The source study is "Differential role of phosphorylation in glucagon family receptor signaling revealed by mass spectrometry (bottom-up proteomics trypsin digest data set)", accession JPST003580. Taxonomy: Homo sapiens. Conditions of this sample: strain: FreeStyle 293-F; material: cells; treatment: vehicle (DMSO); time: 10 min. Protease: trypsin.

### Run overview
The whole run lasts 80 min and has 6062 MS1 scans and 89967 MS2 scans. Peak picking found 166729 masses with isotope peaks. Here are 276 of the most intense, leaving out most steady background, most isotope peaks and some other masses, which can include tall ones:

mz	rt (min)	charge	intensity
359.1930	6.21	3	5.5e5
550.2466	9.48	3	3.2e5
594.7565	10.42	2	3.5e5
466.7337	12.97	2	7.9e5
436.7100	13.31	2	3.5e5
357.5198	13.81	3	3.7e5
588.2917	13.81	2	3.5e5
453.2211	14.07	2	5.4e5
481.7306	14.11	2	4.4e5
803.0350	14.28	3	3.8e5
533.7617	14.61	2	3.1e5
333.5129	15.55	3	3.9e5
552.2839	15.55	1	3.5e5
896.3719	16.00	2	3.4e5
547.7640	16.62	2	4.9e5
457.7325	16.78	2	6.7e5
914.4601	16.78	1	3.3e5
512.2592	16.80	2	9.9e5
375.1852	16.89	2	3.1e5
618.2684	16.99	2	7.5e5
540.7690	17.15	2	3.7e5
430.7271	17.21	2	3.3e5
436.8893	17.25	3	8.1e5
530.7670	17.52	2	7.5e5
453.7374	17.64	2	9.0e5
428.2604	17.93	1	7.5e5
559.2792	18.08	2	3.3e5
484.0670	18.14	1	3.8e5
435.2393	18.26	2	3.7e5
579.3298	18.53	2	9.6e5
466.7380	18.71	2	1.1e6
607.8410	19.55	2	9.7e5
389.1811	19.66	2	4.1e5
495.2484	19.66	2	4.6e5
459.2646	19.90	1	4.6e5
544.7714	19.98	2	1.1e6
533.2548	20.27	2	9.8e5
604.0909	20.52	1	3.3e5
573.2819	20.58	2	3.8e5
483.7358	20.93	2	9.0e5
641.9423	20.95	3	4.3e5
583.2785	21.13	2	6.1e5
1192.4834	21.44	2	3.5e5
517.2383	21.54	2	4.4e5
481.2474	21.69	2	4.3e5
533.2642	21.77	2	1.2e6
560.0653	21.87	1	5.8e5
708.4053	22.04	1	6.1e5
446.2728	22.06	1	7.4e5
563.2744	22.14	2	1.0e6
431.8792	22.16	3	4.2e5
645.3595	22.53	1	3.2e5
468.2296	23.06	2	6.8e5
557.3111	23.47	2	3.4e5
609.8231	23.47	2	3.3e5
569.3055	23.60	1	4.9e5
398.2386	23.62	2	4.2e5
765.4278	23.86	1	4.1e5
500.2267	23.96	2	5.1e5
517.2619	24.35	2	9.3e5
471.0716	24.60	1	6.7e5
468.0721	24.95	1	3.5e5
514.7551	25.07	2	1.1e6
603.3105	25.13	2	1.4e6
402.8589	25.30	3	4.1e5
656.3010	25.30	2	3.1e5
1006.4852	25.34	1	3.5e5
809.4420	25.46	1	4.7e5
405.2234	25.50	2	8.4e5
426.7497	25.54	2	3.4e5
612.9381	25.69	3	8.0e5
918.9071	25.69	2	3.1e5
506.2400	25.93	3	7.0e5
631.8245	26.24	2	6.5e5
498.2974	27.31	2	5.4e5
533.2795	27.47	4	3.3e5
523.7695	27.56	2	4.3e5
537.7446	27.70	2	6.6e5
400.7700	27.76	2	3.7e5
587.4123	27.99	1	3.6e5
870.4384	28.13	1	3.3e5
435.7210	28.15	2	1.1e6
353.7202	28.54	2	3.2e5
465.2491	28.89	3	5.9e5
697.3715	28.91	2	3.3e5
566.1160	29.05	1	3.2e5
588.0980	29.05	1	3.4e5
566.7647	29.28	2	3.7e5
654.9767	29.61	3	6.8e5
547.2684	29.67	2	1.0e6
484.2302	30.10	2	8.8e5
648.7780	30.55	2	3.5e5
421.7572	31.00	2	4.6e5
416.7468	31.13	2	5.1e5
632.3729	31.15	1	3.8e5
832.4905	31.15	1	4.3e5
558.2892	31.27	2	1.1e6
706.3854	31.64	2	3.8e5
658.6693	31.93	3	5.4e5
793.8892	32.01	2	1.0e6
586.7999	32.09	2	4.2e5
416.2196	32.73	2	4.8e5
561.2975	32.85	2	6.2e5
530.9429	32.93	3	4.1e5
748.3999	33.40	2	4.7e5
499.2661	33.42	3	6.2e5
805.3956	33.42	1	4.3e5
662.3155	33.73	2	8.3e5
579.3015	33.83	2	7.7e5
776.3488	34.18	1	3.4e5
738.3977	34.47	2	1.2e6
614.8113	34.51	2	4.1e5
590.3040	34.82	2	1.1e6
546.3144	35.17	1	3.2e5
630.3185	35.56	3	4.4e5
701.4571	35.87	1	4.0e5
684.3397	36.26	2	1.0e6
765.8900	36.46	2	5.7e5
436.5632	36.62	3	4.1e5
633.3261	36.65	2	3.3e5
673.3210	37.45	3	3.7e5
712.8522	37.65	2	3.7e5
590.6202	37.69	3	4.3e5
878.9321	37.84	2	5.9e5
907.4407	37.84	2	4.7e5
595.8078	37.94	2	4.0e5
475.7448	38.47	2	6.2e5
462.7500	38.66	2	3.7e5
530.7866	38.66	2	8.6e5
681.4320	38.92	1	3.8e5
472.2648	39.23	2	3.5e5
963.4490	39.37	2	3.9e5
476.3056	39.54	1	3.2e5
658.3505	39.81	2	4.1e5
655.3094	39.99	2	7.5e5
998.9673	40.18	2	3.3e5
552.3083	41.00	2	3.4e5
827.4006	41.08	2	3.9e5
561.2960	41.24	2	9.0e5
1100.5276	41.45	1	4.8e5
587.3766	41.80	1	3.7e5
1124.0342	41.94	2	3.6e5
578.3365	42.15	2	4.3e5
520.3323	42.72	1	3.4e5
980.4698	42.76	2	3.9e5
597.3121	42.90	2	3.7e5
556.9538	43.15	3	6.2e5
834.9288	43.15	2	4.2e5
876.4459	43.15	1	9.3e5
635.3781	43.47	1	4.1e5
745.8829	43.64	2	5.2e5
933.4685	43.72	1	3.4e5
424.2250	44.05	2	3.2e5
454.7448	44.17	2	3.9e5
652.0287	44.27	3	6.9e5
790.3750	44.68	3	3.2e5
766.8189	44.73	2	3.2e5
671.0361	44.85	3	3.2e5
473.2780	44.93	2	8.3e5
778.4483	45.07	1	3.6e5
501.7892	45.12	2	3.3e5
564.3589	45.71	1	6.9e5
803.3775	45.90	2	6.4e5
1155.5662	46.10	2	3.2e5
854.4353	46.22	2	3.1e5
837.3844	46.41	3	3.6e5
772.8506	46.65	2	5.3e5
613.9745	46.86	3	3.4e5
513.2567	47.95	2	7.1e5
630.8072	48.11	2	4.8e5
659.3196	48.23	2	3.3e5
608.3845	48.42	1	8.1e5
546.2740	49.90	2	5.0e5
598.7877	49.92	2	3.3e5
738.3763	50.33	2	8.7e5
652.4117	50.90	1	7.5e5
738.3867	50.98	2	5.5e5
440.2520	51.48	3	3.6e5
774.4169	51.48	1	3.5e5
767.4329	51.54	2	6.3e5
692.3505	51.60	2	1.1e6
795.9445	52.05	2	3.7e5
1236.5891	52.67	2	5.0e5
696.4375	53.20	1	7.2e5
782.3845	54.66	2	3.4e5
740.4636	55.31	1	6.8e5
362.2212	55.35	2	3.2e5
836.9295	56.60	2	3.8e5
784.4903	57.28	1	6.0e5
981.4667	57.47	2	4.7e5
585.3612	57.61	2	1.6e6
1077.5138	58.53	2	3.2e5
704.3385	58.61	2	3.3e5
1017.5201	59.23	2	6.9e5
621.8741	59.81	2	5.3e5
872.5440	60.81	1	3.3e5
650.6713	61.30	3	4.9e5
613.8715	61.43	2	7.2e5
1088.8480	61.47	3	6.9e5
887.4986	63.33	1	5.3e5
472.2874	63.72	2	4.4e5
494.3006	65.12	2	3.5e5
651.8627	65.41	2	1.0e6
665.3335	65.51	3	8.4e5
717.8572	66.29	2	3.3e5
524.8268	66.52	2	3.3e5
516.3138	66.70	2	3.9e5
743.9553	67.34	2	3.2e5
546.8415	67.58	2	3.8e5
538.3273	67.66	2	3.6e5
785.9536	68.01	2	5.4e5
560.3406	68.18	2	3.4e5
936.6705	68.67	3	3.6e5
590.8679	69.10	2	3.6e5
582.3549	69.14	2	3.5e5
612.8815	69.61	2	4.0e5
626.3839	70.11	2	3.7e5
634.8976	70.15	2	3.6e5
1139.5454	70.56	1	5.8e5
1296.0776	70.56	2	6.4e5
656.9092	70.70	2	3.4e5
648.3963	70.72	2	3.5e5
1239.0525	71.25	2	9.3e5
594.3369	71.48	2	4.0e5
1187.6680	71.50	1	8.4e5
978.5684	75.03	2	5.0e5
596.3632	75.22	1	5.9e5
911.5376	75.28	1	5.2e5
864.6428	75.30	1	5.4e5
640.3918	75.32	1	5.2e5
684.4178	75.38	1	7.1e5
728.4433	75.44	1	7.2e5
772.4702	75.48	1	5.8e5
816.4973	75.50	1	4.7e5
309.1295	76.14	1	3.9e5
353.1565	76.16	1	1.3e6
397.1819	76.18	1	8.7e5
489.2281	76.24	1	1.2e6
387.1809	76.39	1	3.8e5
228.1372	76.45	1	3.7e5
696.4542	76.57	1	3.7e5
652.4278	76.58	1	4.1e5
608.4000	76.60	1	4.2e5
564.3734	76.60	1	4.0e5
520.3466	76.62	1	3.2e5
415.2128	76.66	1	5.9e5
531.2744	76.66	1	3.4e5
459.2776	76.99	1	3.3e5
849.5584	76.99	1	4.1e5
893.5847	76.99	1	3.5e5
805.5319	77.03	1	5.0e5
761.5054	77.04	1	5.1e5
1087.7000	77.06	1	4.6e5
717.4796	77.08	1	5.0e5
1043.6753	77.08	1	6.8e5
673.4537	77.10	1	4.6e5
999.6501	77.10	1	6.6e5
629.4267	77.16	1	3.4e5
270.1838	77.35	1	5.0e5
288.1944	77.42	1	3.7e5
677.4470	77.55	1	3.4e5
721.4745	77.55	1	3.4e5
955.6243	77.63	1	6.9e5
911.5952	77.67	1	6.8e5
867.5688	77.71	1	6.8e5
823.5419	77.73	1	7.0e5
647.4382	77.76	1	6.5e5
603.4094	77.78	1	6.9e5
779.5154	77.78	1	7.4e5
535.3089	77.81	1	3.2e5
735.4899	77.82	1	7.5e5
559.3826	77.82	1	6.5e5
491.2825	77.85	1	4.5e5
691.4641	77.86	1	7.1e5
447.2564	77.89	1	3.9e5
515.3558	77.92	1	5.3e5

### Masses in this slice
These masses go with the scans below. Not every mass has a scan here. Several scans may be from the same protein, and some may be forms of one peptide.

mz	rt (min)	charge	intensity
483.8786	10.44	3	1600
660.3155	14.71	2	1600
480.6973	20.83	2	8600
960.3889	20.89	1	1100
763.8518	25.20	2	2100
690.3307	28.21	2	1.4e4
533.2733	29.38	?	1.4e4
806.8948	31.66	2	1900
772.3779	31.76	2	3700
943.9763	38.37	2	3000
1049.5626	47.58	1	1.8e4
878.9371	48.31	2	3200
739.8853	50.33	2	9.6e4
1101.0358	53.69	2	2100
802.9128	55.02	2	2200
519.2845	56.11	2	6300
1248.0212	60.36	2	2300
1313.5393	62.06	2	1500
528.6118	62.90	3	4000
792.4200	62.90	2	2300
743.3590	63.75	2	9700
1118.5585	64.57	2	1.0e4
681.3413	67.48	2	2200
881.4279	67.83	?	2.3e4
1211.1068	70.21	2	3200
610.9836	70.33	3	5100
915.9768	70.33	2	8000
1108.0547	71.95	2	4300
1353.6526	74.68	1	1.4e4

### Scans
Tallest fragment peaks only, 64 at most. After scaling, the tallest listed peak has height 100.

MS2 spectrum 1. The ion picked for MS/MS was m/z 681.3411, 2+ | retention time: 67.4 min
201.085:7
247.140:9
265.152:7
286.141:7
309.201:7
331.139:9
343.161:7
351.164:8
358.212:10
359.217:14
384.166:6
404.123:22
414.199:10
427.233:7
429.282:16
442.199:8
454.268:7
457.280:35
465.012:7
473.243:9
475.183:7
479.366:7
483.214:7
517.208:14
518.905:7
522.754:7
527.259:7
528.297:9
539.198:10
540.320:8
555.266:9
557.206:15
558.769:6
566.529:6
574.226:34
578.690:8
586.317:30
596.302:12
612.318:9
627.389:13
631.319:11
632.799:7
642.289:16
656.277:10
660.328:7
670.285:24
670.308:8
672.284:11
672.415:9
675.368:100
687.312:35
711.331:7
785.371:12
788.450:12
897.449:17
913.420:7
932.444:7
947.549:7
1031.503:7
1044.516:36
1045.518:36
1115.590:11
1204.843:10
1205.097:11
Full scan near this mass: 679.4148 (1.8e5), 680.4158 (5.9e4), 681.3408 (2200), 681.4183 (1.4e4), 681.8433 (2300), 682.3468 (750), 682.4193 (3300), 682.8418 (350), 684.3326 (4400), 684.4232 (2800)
Peaks accounted for: {"675.368": "y6", "788.450": "y7", "286.141": "b3", "414.199": "b4", "574.226": "b5", "687.312": "b6", "897.449": "b8", "1044.516": "b9", "201.085": "y2-18", "557.206": "b5-17", "670.285": "b6-17", "358.212": "internal PLF", "404.123": "internal DQC(+57.02)", "457.280": "internal PLFV", "517.208": "internal IDQC(+57.02)", "1045.518": "b9 isotope"}
Best match: GIDQC(+57.02)IPLFVEA
Confidence: near certain
From: Importin-7 (IPO7, O95373)

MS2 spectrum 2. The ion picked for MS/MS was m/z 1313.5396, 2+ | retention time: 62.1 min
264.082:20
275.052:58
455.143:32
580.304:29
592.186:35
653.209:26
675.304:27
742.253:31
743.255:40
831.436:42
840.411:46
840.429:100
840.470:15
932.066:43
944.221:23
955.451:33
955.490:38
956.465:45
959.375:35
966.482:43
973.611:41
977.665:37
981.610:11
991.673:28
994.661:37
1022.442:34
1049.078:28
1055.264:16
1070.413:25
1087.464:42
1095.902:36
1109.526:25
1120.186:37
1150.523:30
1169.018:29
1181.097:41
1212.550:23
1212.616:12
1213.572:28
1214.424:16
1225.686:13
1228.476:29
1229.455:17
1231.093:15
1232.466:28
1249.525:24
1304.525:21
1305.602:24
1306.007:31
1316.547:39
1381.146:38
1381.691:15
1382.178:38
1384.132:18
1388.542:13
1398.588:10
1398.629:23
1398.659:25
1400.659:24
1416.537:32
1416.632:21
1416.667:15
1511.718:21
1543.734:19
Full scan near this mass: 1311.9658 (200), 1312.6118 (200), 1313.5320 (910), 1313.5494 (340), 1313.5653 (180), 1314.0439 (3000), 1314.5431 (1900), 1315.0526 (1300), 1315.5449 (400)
Peaks accounted for: {"580.304": "y4", "840.429": "y6", "955.451": "y7", "1212.550": "y9", "1398.629": "y10", "1511.718": "y11", "455.143": "b3", "742.253": "b6", "653.209": "b5-18", "264.082": "a2", "1304.525": "precursor-18^2+"}
Best match: MC(+57.02)YTDADEELWQEDPYEYIR
Confidence: very likely
From: Importin-7 (IPO7, O95373)

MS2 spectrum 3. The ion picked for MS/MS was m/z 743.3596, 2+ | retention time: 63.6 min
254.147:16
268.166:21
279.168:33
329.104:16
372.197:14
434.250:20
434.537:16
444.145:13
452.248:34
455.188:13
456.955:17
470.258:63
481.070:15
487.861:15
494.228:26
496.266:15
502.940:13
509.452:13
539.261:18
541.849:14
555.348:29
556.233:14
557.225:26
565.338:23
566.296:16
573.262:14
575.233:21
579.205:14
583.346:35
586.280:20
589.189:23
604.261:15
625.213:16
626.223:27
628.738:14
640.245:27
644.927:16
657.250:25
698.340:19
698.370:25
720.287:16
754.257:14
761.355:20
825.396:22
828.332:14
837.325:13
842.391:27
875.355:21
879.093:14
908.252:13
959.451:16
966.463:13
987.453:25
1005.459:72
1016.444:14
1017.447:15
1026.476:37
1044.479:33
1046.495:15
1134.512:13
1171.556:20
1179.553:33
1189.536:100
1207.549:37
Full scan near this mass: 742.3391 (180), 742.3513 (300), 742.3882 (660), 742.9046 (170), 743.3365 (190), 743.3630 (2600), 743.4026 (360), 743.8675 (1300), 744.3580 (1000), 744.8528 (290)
Peaks accounted for: {"279.168": "y2", "586.280": "y5", "1016.444": "y9", "470.258": "b5", "583.346": "b6", "698.370": "b7", "1044.479": "b11", "1207.549": "b12", "452.248": "b5-18", "565.338": "b6-18", "1026.476": "b11-18", "1189.536": "b12-18", "555.348": "a6", "1179.553": "a12", "268.166": "internal PAV", "455.188": "internal GSYF", "1017.447": "y9 isotope"}
Best match: TTPAVLDSDGSYFL
Confidence: likely

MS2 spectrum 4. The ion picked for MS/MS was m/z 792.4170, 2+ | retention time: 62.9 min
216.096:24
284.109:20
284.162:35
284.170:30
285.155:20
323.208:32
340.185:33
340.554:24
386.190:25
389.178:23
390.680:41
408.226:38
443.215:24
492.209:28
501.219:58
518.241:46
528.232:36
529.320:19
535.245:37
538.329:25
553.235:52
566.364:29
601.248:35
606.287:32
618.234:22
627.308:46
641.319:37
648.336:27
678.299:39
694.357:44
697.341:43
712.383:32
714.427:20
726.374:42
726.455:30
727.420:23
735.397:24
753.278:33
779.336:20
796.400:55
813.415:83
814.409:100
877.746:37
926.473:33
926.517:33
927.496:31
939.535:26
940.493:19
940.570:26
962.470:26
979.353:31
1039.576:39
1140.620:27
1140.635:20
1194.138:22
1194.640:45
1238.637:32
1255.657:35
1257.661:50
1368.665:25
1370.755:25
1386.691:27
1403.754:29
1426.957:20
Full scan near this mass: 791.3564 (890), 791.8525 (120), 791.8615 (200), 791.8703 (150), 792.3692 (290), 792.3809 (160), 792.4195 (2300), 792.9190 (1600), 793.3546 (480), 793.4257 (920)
Peaks accounted for: {"284.170": "y2", "528.232": "y4", "627.308": "y5", "726.374": "y6", "813.415": "y7", "1039.576": "y9", "1140.620": "y10", "1255.657": "y11", "735.397": "y13^2+", "216.096": "b2", "1238.637": "y11-17", "641.319": "b6-17", "940.493": "b9-17", "443.215": "internal VVED"}
Best match: NTIDTLLSVVEDHK
Confidence: near certain
From: Importin-7 (IPO7, O95373)

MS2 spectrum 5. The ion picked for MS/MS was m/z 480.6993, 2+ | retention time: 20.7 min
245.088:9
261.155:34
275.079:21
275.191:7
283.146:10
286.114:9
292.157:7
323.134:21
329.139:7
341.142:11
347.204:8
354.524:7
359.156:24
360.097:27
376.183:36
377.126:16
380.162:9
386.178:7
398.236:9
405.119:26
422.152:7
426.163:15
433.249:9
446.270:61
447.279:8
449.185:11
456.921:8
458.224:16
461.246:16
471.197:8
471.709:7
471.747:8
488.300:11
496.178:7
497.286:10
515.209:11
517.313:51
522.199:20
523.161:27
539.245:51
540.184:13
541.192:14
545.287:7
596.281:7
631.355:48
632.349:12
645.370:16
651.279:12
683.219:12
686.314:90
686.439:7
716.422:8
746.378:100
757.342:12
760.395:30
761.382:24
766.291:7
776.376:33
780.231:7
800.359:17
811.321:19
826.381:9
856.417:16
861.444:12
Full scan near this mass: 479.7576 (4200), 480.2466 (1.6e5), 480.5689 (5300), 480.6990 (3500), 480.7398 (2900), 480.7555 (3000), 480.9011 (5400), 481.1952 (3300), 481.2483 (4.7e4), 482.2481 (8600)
Peaks accounted for: {"261.155": "y2", "376.183": "y3", "539.245": "y4", "686.314": "y5", "800.359": "y6", "275.079": "b2", "422.152": "b3", "359.156": "y3-17", "405.119": "b3-17", "683.219": "b5-17", "426.163": "internal FYD"}
Best match: C(+57.02)NFYDNK
Confidence: near certain
From: Lysosomal protective protein (CTSA, P10619)

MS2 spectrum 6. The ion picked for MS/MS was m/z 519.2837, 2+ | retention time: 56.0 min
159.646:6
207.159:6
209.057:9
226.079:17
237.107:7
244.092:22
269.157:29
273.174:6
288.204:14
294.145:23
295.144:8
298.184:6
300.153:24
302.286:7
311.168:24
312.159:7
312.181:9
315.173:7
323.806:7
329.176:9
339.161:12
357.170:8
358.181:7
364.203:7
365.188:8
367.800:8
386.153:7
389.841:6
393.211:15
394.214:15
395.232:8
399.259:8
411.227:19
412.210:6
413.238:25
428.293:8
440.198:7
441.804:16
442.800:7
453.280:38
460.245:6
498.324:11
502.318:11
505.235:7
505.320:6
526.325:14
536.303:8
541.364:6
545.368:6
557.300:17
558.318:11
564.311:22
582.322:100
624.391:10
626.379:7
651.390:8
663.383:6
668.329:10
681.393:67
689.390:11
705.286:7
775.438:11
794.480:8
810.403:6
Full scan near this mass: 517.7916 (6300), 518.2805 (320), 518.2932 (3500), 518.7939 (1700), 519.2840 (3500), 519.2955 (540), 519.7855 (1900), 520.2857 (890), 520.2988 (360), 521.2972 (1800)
Peaks accounted for: {"269.157": "y2", "453.280": "y4", "582.322": "y5", "681.393": "y6", "794.480": "y7", "244.092": "b2", "357.170": "b3", "564.311": "y5-18", "663.383": "y6-18", "226.079": "b2-18", "339.161": "b3-18", "329.176": "a3", "300.153": "internal VEA", "413.238": "internal IVEA"}
Best match: ENIVEAIIH
Confidence: near certain
From: Importin-7 (IPO7, O95373)

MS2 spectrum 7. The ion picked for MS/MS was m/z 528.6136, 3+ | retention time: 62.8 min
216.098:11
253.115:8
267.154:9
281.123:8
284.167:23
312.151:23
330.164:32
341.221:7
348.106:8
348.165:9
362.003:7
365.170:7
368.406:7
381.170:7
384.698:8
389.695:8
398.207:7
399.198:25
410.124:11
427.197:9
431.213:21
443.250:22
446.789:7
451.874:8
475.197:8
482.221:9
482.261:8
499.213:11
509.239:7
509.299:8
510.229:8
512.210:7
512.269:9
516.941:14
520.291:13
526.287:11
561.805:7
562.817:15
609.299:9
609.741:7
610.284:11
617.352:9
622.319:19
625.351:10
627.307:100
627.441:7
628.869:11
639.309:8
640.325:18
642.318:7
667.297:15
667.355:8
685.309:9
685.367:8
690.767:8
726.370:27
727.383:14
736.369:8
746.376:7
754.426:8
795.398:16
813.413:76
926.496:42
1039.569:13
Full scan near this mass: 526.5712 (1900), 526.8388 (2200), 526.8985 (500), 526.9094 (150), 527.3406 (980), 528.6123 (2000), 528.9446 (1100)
Same neutral mass as scan 4, at another charge and at about the same time. Recurring here: scan 4's b2, y2, y5, y6, y7 and y9.
Peaks accounted for: {"284.167": "y2", "399.198": "y3", "627.307": "y5", "726.370": "y6", "813.413": "y7", "926.496": "y8", "1039.569": "y9", "520.291": "y9^2+", "216.098": "b2", "510.229": "y4-18", "609.299": "y5-18", "610.284": "y5-17", "795.398": "y7-18", "398.207": "y7-18^2+", "561.805": "y10-18^2+", "312.151": "b3-17", "640.325": "b6-18", "330.164": "internal TID", "431.213": "internal TIDT", "443.250": "internal IDTL"}
Best match: NTIDTLLSVVEDHK
Confidence: near certain
From: Importin-7 (IPO7, O95373)

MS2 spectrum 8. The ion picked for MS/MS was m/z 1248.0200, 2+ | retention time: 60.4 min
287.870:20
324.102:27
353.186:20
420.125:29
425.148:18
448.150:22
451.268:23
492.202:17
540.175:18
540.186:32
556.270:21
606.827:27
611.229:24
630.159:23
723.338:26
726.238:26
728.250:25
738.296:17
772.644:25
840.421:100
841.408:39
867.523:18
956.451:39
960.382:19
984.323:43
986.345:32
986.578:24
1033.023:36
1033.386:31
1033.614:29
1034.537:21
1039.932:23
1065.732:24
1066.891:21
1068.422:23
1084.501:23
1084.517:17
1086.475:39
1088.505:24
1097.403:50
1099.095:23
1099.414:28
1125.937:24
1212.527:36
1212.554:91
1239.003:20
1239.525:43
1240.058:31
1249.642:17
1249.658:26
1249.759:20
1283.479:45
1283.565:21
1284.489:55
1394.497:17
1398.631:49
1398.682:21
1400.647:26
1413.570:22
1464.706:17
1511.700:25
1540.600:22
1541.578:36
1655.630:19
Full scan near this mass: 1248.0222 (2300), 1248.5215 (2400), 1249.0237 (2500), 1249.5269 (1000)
Against scan 2, the neutral mass is about 131.04 Da lighter. The peaks in common include scan 2's y6, y9, y10 and y11. Shifted by that mass: scan 2's b3 to 324.102 (b2 here).
Peaks accounted for: {"451.268": "y3", "840.421": "y6", "1084.501": "y8", "1212.554": "y9", "1398.631": "y10", "1511.700": "y11", "1086.475": "y17^2+", "324.102": "b2", "425.148": "b3", "540.175": "b4", "726.238": "b6", "984.323": "b8", "1097.403": "b9", "1283.479": "b10", "1540.600": "b12", "1655.630": "b13", "1394.497": "b11-17", "1239.003": "precursor-18^2+", "1239.525": "precursor-17^2+", "1284.489": "b10 isotope"}
Best match: C(+57.02)YTDADEELWQEDPYEYIR
Confidence: near certain
From: Importin-7 (IPO7, O95373)

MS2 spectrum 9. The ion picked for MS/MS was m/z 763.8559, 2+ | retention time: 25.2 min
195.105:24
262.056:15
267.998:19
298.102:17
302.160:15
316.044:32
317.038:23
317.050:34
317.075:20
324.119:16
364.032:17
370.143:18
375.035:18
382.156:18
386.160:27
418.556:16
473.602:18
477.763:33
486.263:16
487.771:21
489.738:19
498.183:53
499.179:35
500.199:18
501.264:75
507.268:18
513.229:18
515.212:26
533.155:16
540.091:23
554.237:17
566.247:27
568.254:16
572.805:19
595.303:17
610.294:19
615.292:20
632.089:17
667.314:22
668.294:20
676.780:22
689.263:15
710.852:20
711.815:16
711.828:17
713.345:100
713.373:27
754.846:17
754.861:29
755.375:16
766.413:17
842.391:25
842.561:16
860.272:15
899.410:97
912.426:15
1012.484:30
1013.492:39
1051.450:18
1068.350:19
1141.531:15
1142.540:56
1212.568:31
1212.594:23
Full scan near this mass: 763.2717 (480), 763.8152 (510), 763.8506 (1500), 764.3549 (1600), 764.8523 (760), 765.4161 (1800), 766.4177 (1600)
Peaks accounted for: {"501.264": "y4", "713.345": "y6", "842.391": "y7", "899.410": "y8", "1012.484": "y9", "1141.531": "y10", "1212.568": "y11", "386.160": "b3", "515.212": "b4", "298.102": "b2-17", "498.183": "b4-17", "610.294": "b5-18", "667.314": "b6-18", "668.294": "b6-17", "754.846": "precursor-18^2+", "1013.492": "y9 isotope"}
Best match: (+57.02)-QEAELGEPDPEQK
Confidence: likely
Lower-ranked matches: QE(+57.02)AELGEPDPEQK, long shot
Too few site-determining ions to place the modification firmly.
From: Myosin phosphatase Rho-interacting protein (MPRIP, Q6WCQ1), if the peptide is right

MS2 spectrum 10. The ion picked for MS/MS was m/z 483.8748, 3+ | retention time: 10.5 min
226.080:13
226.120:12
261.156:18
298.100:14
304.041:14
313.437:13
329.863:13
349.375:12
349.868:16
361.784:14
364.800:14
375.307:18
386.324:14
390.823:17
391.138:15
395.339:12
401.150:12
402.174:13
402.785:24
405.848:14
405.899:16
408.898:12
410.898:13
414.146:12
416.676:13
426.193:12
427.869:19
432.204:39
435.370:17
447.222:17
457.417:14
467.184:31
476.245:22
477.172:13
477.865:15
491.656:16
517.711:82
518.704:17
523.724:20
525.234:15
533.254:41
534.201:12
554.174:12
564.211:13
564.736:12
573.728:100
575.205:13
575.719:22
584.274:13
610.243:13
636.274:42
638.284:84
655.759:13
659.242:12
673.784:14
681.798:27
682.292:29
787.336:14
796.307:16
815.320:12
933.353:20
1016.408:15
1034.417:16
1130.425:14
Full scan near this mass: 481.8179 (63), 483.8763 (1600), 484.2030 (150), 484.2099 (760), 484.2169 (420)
Peaks accounted for: {"261.156": "y2", "476.245": "y4", "636.274": "y5", "796.307": "y6", "933.353": "y7", "467.184": "y7^2+", "1034.417": "y8", "517.711": "y8^2+", "638.284": "y10^2+", "681.798": "y11^2+", "1016.408": "y8-18"}
Best match: SSLQTHC(+57.02)C(+57.02)SQNK
Confidence: near certain
From: Lysosomal protective protein (CTSA, P10619)

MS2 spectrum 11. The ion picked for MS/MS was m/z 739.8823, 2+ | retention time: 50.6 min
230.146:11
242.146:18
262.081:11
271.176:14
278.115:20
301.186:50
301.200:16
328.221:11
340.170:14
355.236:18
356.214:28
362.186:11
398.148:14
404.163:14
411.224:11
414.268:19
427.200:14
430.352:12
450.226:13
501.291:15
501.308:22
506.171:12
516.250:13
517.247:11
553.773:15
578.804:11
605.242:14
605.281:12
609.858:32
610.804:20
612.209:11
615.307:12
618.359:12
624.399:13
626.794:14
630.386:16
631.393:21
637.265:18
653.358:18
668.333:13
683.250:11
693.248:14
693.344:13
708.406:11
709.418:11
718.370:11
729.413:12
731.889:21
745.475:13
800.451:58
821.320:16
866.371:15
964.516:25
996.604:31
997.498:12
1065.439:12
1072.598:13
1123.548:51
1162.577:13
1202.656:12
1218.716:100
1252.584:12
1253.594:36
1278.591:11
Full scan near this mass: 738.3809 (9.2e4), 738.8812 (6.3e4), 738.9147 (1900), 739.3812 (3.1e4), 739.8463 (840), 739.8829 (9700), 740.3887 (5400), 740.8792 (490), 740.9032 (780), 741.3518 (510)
Peaks accounted for: {"301.186": "y3", "414.268": "y4", "501.308": "y5", "729.413": "y7", "800.451": "y8", "1123.548": "y10", "1252.584": "y11", "626.794": "y11^2+", "356.214": "b3", "516.250": "b4", "553.773": "y10-17^2+", "328.221": "a3"}
Best match: ILEC(+57.02)YADLSLPGK
Confidence: near certain
From: Gem-associated protein 4 (GEMIN4, P57678)

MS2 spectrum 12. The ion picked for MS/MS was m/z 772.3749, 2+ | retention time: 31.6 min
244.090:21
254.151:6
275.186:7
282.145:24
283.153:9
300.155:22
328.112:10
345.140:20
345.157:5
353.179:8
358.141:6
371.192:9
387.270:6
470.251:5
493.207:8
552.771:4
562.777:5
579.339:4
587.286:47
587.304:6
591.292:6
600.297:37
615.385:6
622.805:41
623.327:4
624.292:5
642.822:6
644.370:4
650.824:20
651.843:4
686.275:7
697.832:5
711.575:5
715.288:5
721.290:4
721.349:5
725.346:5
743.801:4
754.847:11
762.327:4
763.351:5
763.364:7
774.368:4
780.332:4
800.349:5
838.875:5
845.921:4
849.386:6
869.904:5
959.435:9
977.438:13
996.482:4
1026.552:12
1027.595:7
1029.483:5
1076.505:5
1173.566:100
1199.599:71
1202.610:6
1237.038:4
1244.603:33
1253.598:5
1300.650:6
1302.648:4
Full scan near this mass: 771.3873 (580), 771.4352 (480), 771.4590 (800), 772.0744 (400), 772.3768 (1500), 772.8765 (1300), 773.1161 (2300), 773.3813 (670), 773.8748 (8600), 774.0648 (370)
Peaks accounted for: {"849.386": "y7", "977.438": "y8", "1076.505": "y9", "1173.566": "y10", "587.286": "y10^2+", "1244.603": "y11", "622.805": "y11^2+", "300.155": "b3", "371.192": "b4", "959.435": "y8-18", "282.145": "b3-18", "353.179": "b4-18"}
Best match: EAVAPVQEESDLEK
Confidence: very likely
From: Cytoplasmic dynein 1 intermediate chain 2 (DYNC1I2, Q13409)

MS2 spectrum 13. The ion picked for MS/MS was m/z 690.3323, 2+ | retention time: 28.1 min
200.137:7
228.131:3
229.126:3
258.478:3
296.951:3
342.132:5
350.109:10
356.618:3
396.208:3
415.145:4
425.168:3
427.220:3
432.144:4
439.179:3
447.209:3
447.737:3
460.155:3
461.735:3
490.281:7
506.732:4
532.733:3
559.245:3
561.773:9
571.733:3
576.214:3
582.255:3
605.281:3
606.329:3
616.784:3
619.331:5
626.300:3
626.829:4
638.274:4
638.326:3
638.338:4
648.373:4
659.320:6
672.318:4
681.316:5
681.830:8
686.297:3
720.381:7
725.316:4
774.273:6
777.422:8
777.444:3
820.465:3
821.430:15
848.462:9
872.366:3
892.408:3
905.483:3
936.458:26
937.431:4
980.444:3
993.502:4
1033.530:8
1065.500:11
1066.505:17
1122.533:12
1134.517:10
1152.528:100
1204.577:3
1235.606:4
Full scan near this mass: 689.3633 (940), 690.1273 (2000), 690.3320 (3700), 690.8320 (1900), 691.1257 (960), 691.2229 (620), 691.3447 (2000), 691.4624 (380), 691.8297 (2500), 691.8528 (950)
Peaks accounted for: {"490.281": "y4", "619.331": "y5", "720.381": "y6", "821.430": "y7", "936.458": "y8", "1065.500": "y9", "1152.528": "y10", "228.131": "b2", "559.245": "b5", "1134.517": "y10-18", "872.366": "b8-18", "200.137": "a2", "681.316": "precursor-18^2+", "681.830": "precursor-17^2+"}
Best match: (+57.02)-GLSEDTTEETLK
Confidence: likely
From: Nucleolin (NCL, P19338), if the peptide is right

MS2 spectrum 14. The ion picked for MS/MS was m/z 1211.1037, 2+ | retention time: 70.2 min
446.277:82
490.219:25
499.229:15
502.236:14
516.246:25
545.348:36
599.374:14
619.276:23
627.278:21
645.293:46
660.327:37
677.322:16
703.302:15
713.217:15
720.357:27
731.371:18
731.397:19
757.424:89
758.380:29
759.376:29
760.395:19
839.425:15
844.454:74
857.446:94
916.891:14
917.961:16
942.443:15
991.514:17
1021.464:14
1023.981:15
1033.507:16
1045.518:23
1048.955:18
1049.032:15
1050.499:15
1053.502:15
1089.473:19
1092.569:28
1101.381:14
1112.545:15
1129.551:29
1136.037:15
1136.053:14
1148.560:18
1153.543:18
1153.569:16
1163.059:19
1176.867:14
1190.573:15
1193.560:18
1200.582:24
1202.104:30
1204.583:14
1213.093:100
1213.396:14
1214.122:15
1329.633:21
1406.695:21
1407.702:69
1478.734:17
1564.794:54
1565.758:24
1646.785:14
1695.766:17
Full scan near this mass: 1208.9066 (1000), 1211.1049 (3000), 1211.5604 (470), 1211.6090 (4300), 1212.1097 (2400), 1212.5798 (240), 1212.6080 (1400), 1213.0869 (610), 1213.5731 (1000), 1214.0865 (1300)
Peaks accounted for: {"446.277": "y3", "545.348": "y4", "757.424": "y6", "844.454": "y7", "991.514": "y8", "1092.569": "y9", "1406.695": "y12", "1564.794": "y14", "1033.507": "y18^2+", "516.246": "b4", "645.293": "b5", "758.380": "b6", "857.446": "b7", "1129.551": "b10", "1200.582": "b11", "1329.633": "b12", "1204.583": "y10-17", "627.278": "b5-18", "839.425": "b7-18", "1112.545": "b10-17", "1646.785": "b15-18", "1202.104": "precursor-18^2+", "502.236": "internal C(+57.02)EIV"}
Best match: ELLC(+57.02)EIVSANAETFSPDVWIK
Confidence: near certain
From: Gem-associated protein 4 (GEMIN4, P57678)

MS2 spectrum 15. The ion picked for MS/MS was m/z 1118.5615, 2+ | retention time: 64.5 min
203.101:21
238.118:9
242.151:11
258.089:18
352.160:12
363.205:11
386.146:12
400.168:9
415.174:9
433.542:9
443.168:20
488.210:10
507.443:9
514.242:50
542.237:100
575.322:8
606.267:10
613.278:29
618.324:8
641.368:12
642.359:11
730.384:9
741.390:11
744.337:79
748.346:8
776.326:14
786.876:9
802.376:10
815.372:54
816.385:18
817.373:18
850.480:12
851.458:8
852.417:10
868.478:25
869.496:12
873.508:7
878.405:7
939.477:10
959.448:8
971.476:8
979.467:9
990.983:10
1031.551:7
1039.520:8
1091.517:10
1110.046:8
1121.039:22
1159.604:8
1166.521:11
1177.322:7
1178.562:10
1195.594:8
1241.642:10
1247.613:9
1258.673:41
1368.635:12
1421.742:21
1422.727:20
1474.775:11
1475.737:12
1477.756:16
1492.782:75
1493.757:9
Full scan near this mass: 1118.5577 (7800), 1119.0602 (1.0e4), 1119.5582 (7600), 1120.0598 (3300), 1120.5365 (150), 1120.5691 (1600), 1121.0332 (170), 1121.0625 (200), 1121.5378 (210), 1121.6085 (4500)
Peaks accounted for: {"203.101": "y2", "744.337": "y8", "815.372": "y9", "1091.517": "y11", "1368.635": "y13", "641.368": "b7", "868.478": "b9", "1031.551": "b10", "1258.673": "b12", "1421.742": "b13", "1492.782": "b14", "850.480": "b9-18", "851.458": "b9-17", "1241.642": "b12-17", "1474.775": "b14-18", "1475.737": "b14-17", "1110.046": "precursor-17^2+", "400.168": "internal APC(+57.02)A", "443.168": "internal PC(+57.02)AGG", "542.237": "internal PC(+57.02)AGGV"}
Best match: IVGNSGLNIYNLYAPC(+57.02)AGGVPS
Confidence: very likely
From: Lysosomal protective protein (CTSA, P10619)

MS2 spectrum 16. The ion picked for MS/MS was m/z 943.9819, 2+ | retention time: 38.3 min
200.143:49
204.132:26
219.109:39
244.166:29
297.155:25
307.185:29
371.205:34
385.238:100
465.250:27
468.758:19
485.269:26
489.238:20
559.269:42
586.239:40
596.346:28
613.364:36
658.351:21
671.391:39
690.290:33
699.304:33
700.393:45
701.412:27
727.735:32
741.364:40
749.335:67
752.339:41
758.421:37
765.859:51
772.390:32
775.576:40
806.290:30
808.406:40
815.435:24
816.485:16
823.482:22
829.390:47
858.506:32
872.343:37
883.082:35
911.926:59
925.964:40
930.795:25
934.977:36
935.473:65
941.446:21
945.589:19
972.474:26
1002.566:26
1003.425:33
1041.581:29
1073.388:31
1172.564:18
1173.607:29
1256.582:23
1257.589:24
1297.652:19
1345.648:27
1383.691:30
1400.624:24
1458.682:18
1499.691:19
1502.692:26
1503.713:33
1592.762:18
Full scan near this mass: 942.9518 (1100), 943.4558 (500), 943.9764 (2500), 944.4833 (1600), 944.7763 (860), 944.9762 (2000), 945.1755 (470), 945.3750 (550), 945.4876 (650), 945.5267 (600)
Peaks accounted for: {"204.132": "y2", "613.364": "y6", "700.393": "y7", "465.250": "y10^2+", "1172.564": "y13", "1502.692": "y17", "808.406": "y18^2+", "385.238": "b3", "658.351": "b6", "772.390": "b8", "829.390": "b9", "596.346": "y6-17", "1256.582": "b14-18", "244.166": "a2", "934.977": "precursor-18^2+", "935.473": "precursor-17^2+", "1257.589": "b14-18 isotope"}
Best match: (+57.02)-TLLTGDGGGEATGSPLAQGK
Confidence: toss-up
From: Myosin phosphatase Rho-interacting protein (MPRIP, Q6WCQ1), if the peptide is right

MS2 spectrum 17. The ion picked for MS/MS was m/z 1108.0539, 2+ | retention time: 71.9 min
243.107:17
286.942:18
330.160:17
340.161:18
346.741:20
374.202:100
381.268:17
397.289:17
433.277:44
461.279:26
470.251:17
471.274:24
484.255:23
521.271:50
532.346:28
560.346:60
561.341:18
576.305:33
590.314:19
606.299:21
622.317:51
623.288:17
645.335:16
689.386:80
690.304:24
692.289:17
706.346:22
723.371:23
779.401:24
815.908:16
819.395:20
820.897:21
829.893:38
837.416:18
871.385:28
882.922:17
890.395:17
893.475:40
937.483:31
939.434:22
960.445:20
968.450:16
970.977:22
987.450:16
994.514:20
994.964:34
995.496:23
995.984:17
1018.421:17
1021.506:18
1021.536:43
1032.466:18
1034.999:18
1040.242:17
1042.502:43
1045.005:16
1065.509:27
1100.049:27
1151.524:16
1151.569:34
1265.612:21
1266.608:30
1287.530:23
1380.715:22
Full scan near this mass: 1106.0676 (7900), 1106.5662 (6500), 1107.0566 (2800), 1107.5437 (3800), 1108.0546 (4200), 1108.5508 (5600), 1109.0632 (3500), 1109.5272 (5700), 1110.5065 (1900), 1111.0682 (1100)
Peaks accounted for: {"374.202": "y3", "521.271": "y4", "622.317": "y5", "723.371": "y6", "837.416": "y7", "1065.509": "y9", "461.279": "b4", "560.346": "b5", "689.386": "b6", "893.475": "b8", "1021.536": "b9", "1265.612": "b11", "706.346": "y6-17", "819.395": "y7-18", "532.346": "a5", "1266.608": "b11 isotope"}
Best match: LLAYVEGFQEDLNTTFNQL
Confidence: near certain
From: Gem-associated protein 4 (GEMIN4, P57678)

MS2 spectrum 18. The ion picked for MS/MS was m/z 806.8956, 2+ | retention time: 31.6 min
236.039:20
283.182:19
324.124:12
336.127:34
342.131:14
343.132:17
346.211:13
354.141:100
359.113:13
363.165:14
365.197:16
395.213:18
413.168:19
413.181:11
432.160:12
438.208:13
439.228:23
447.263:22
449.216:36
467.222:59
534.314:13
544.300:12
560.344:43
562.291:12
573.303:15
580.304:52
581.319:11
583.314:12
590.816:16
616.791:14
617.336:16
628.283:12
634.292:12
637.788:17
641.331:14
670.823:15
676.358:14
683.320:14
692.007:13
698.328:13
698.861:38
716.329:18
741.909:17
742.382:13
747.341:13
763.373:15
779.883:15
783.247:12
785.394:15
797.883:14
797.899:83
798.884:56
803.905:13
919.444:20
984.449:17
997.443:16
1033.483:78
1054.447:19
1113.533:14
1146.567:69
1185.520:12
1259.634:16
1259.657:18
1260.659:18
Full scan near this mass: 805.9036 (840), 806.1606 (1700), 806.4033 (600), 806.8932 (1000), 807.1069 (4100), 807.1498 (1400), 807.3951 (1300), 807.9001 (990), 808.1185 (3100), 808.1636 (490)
Peaks accounted for: {"346.211": "y3", "447.263": "y4", "560.344": "y5", "919.444": "y8", "1033.483": "y9", "1146.567": "y10", "1259.657": "y11", "698.861": "y12^2+", "742.382": "y13^2+", "354.141": "b3", "467.222": "b4", "580.304": "b5", "634.292": "b11^2+", "698.328": "b12^2+", "336.127": "b3-18", "449.216": "b4-18", "562.291": "b5-18", "676.358": "b6-18", "797.883": "precursor-18^2+", "1260.659": "y11 isotope"}
Best match: ESHLLNDEDLTQAK
Confidence: near certain
From: Myosin phosphatase Rho-interacting protein (MPRIP, Q6WCQ1)

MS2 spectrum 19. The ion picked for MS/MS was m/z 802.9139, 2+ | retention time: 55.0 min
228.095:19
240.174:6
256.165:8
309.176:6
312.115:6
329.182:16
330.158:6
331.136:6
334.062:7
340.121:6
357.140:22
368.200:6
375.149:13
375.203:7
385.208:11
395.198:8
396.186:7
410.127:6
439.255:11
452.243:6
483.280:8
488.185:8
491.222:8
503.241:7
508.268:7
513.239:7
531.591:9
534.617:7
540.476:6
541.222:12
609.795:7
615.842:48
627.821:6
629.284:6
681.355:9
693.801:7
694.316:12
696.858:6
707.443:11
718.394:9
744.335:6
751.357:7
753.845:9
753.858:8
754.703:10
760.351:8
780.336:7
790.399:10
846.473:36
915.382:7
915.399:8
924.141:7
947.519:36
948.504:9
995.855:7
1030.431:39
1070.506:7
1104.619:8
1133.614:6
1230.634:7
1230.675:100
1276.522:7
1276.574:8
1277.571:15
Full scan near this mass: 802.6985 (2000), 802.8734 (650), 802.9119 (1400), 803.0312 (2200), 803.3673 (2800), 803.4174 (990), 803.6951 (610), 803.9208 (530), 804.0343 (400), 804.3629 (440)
Peaks accounted for: {"846.473": "y7", "947.519": "y8", "1133.614": "y10", "1230.675": "y11", "615.842": "y11^2+", "375.149": "b3", "228.095": "b2-18", "357.140": "b3-18", "541.222": "b5-18", "375.203": "internal LNF", "385.208": "internal PSVT", "439.255": "internal PDLL"}
Best match: (+57.02)-STEPSVTPDLLNFK
Confidence: toss-up
From: Myosin phosphatase Rho-interacting protein (MPRIP, Q6WCQ1), if the peptide is right

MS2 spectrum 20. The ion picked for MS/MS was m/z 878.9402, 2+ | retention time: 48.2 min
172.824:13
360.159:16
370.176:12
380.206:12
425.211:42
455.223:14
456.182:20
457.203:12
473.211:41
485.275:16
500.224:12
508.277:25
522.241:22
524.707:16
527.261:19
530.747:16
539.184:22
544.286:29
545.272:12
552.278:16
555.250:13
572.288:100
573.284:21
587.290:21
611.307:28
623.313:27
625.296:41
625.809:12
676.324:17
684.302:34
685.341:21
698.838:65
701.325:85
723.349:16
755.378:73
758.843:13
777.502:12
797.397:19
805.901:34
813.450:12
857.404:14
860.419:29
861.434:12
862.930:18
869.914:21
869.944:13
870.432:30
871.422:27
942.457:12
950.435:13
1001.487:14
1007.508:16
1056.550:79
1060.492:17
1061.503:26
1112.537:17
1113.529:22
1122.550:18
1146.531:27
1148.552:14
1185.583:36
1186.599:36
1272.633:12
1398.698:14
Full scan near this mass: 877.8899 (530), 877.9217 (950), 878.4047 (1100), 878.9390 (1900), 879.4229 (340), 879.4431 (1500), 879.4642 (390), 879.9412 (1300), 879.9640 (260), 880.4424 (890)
Peaks accounted for: {"508.277": "y4", "860.419": "y7", "1056.550": "y9", "1185.583": "y10", "1398.698": "y12", "473.211": "b4", "572.288": "b5", "701.325": "b6", "1112.537": "b10", "625.296": "b11^2+", "698.838": "b12^2+", "755.378": "b13^2+", "805.901": "b14^2+", "942.457": "y8-17", "456.182": "b4-17", "555.250": "b5-17", "684.302": "b6-17", "797.397": "b14-17^2+", "544.286": "a5", "869.944": "precursor-18^2+", "870.432": "precursor-17^2+", "425.211": "internal PNNV", "457.203": "internal NNVE", "500.224": "internal TNHF"}
Best match: FPNNVEPVTNHFITQ
Confidence: near certain
From: Importin-7 (IPO7, O95373)

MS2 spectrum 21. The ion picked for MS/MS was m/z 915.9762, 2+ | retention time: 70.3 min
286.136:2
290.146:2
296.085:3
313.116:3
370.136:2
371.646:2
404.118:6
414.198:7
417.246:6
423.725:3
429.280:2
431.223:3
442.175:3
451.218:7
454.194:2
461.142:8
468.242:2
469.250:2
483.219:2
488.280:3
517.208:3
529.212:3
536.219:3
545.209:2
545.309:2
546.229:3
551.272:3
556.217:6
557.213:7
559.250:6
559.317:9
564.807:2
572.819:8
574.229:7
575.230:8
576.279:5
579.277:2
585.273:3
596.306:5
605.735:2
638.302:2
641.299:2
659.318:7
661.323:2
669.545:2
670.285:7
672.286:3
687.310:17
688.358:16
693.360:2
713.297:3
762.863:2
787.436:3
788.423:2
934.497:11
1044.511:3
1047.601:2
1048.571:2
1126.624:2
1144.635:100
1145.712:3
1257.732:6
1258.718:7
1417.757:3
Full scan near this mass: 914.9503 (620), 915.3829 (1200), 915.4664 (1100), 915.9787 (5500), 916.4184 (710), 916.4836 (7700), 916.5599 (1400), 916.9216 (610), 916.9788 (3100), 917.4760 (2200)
Relative to scan 1, the neutral mass is about 469.27 Da heavier. The peaks in common include scan 1's b3, b4, b5, b6 and b9. Shifted by that mass: scan 1's y6 to 1144.635 (y10 here), y7 to 1257.732 (y11 here).
Peaks accounted for: {"417.246": "y3", "488.280": "y4", "559.317": "y5", "688.358": "y6", "787.436": "y7", "934.497": "y8", "1047.601": "y9", "1144.635": "y10", "572.819": "y10^2+", "1257.732": "y11", "1417.757": "y12", "286.136": "b3", "414.198": "b4", "574.229": "b5", "687.310": "b6", "1044.511": "b9", "1126.624": "y10-18", "556.217": "b5-18", "557.213": "b5-17", "670.285": "b6-17", "546.229": "a5", "659.318": "a6", "517.208": "internal IDQC(+57.02)"}
Best match: GIDQC(+57.02)IPLFVEAALER
Confidence: near certain
From: Importin-7 (IPO7, O95373)

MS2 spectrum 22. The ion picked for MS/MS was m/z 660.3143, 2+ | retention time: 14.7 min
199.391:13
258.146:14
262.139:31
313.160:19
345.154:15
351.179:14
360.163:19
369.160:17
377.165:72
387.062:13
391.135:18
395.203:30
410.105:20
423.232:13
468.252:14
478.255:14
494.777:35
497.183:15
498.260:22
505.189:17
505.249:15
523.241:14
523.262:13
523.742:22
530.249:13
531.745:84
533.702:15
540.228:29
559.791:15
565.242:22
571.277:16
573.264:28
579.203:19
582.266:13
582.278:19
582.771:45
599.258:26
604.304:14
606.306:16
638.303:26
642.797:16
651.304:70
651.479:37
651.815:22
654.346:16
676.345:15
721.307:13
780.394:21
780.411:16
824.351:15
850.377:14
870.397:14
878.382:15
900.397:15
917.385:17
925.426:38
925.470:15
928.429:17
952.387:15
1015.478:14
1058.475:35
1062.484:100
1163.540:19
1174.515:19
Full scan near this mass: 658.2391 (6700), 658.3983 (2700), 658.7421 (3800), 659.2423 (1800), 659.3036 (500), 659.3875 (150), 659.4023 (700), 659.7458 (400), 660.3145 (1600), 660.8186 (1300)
Peaks accounted for: {"262.139": "y2", "377.165": "y3", "540.228": "y4", "925.426": "y8", "1062.484": "y9", "531.745": "y9^2+", "1163.540": "y10", "582.266": "y10^2+", "258.146": "b2", "395.203": "b3", "780.394": "b7", "1058.475": "b9", "523.241": "y9-17^2+", "573.264": "y10-18^2+", "651.304": "precursor-18^2+"}
Best match: (+57.02)-VTHTGQVYDDK
Confidence: likely
From: NADH dehydrogenase [ubiquinone] iron-sulfur protein 6, mitochondrial (NDUFS6, O75380), if the peptide is right

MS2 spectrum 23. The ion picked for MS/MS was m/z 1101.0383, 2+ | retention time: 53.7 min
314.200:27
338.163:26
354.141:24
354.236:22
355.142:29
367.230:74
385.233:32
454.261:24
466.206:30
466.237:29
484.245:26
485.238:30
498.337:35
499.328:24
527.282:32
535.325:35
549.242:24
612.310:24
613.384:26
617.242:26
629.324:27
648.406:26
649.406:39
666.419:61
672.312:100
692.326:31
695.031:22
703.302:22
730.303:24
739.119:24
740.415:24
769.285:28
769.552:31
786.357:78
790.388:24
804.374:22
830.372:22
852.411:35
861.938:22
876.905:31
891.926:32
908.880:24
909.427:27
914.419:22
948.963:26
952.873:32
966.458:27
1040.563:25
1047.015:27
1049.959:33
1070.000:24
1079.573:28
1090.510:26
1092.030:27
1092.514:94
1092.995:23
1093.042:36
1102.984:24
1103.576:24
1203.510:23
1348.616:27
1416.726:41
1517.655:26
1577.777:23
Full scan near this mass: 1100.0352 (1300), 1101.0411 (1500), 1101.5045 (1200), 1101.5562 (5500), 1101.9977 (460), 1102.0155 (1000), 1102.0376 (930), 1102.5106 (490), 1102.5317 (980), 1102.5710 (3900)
Peaks accounted for: {"672.312": "y5", "786.357": "y6", "914.419": "y7", "1517.655": "y12", "498.337": "b5", "367.230": "b4-18", "666.419": "b7-18", "1092.030": "precursor-18^2+", "1092.514": "precursor-17^2+"}
Best match: LATVISVWNSDTQNPYHQQ
Confidence: likely
From: Gem-associated protein 4 (GEMIN4, P57678), if the peptide is right

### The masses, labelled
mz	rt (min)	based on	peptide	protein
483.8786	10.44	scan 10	SSLQTHC(+57.02)C(+57.02)SQNK	CTSA
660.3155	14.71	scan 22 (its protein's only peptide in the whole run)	(+57.02)-VTHTGQVYDDK (uncertain)	NDUFS6, if the peptide is right (rests on one peptide)
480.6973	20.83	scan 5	C(+57.02)NFYDNK	CTSA
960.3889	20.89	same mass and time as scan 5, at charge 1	C(+57.02)NFYDNK	CTSA
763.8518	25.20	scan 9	(+57.02)-QEAELGEPDPEQK (uncertain)	MPRIP, if the peptide is right
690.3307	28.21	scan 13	(+57.02)-GLSEDTTEETLK (uncertain)	NCL, if the peptide is right
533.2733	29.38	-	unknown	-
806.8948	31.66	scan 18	ESHLLNDEDLTQAK	MPRIP
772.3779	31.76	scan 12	EAVAPVQEESDLEK	DYNC1I2
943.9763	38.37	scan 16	(+57.02)-TLLTGDGGGEATGSPLAQGK (only a guess)	MPRIP, if the peptide is right
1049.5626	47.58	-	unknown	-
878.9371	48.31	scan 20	FPNNVEPVTNHFITQ	IPO7
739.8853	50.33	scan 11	ILEC(+57.02)YADLSLPGK	GEMIN4
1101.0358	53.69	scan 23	LATVISVWNSDTQNPYHQQ (uncertain)	GEMIN4, if the peptide is right
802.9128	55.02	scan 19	(+57.02)-STEPSVTPDLLNFK (only a guess)	MPRIP, if the peptide is right
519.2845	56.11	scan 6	ENIVEAIIH	IPO7
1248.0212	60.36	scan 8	C(+57.02)YTDADEELWQEDPYEYIR	IPO7
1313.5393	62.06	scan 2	MC(+57.02)YTDADEELWQEDPYEYIR	IPO7
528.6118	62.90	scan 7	NTIDTLLSVVEDHK	IPO7
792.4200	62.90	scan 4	NTIDTLLSVVEDHK	IPO7
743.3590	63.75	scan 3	TTPAVLDSDGSYFL (uncertain)	-
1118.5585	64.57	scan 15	IVGNSGLNIYNLYAPC(+57.02)AGGVPS	CTSA
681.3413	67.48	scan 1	GIDQC(+57.02)IPLFVEA	IPO7
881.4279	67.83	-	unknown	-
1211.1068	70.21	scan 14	ELLC(+57.02)EIVSANAETFSPDVWIK	GEMIN4
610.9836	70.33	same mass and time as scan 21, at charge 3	GIDQC(+57.02)IPLFVEAALER	IPO7
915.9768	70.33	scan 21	GIDQC(+57.02)IPLFVEAALER	IPO7
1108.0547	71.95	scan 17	LLAYVEGFQEDLNTTFNQL	GEMIN4
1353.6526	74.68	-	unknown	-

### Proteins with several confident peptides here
- Scans 1, 2, 4, 6, 7, 8, 20 and 21: 7 peptides of Importin-7 (IPO7, O95373). These scans cover residues 93-101, 358-377, 613-626, 753-768 and 806-820 of its 1038 residues.
- Scans 5, 10 and 15: 3 peptides of Lysosomal protective protein (CTSA, P10619). These scans cover residues 234-252 and 266-287 of its 480 residues.
- Scans 11, 14 and 17: 3 peptides of Gem-associated protein 4 (GEMIN4, P57678). These scans cover residues 483-495, 515-533 and 734-754 of its 1058 residues. Scan 23 may belong here too.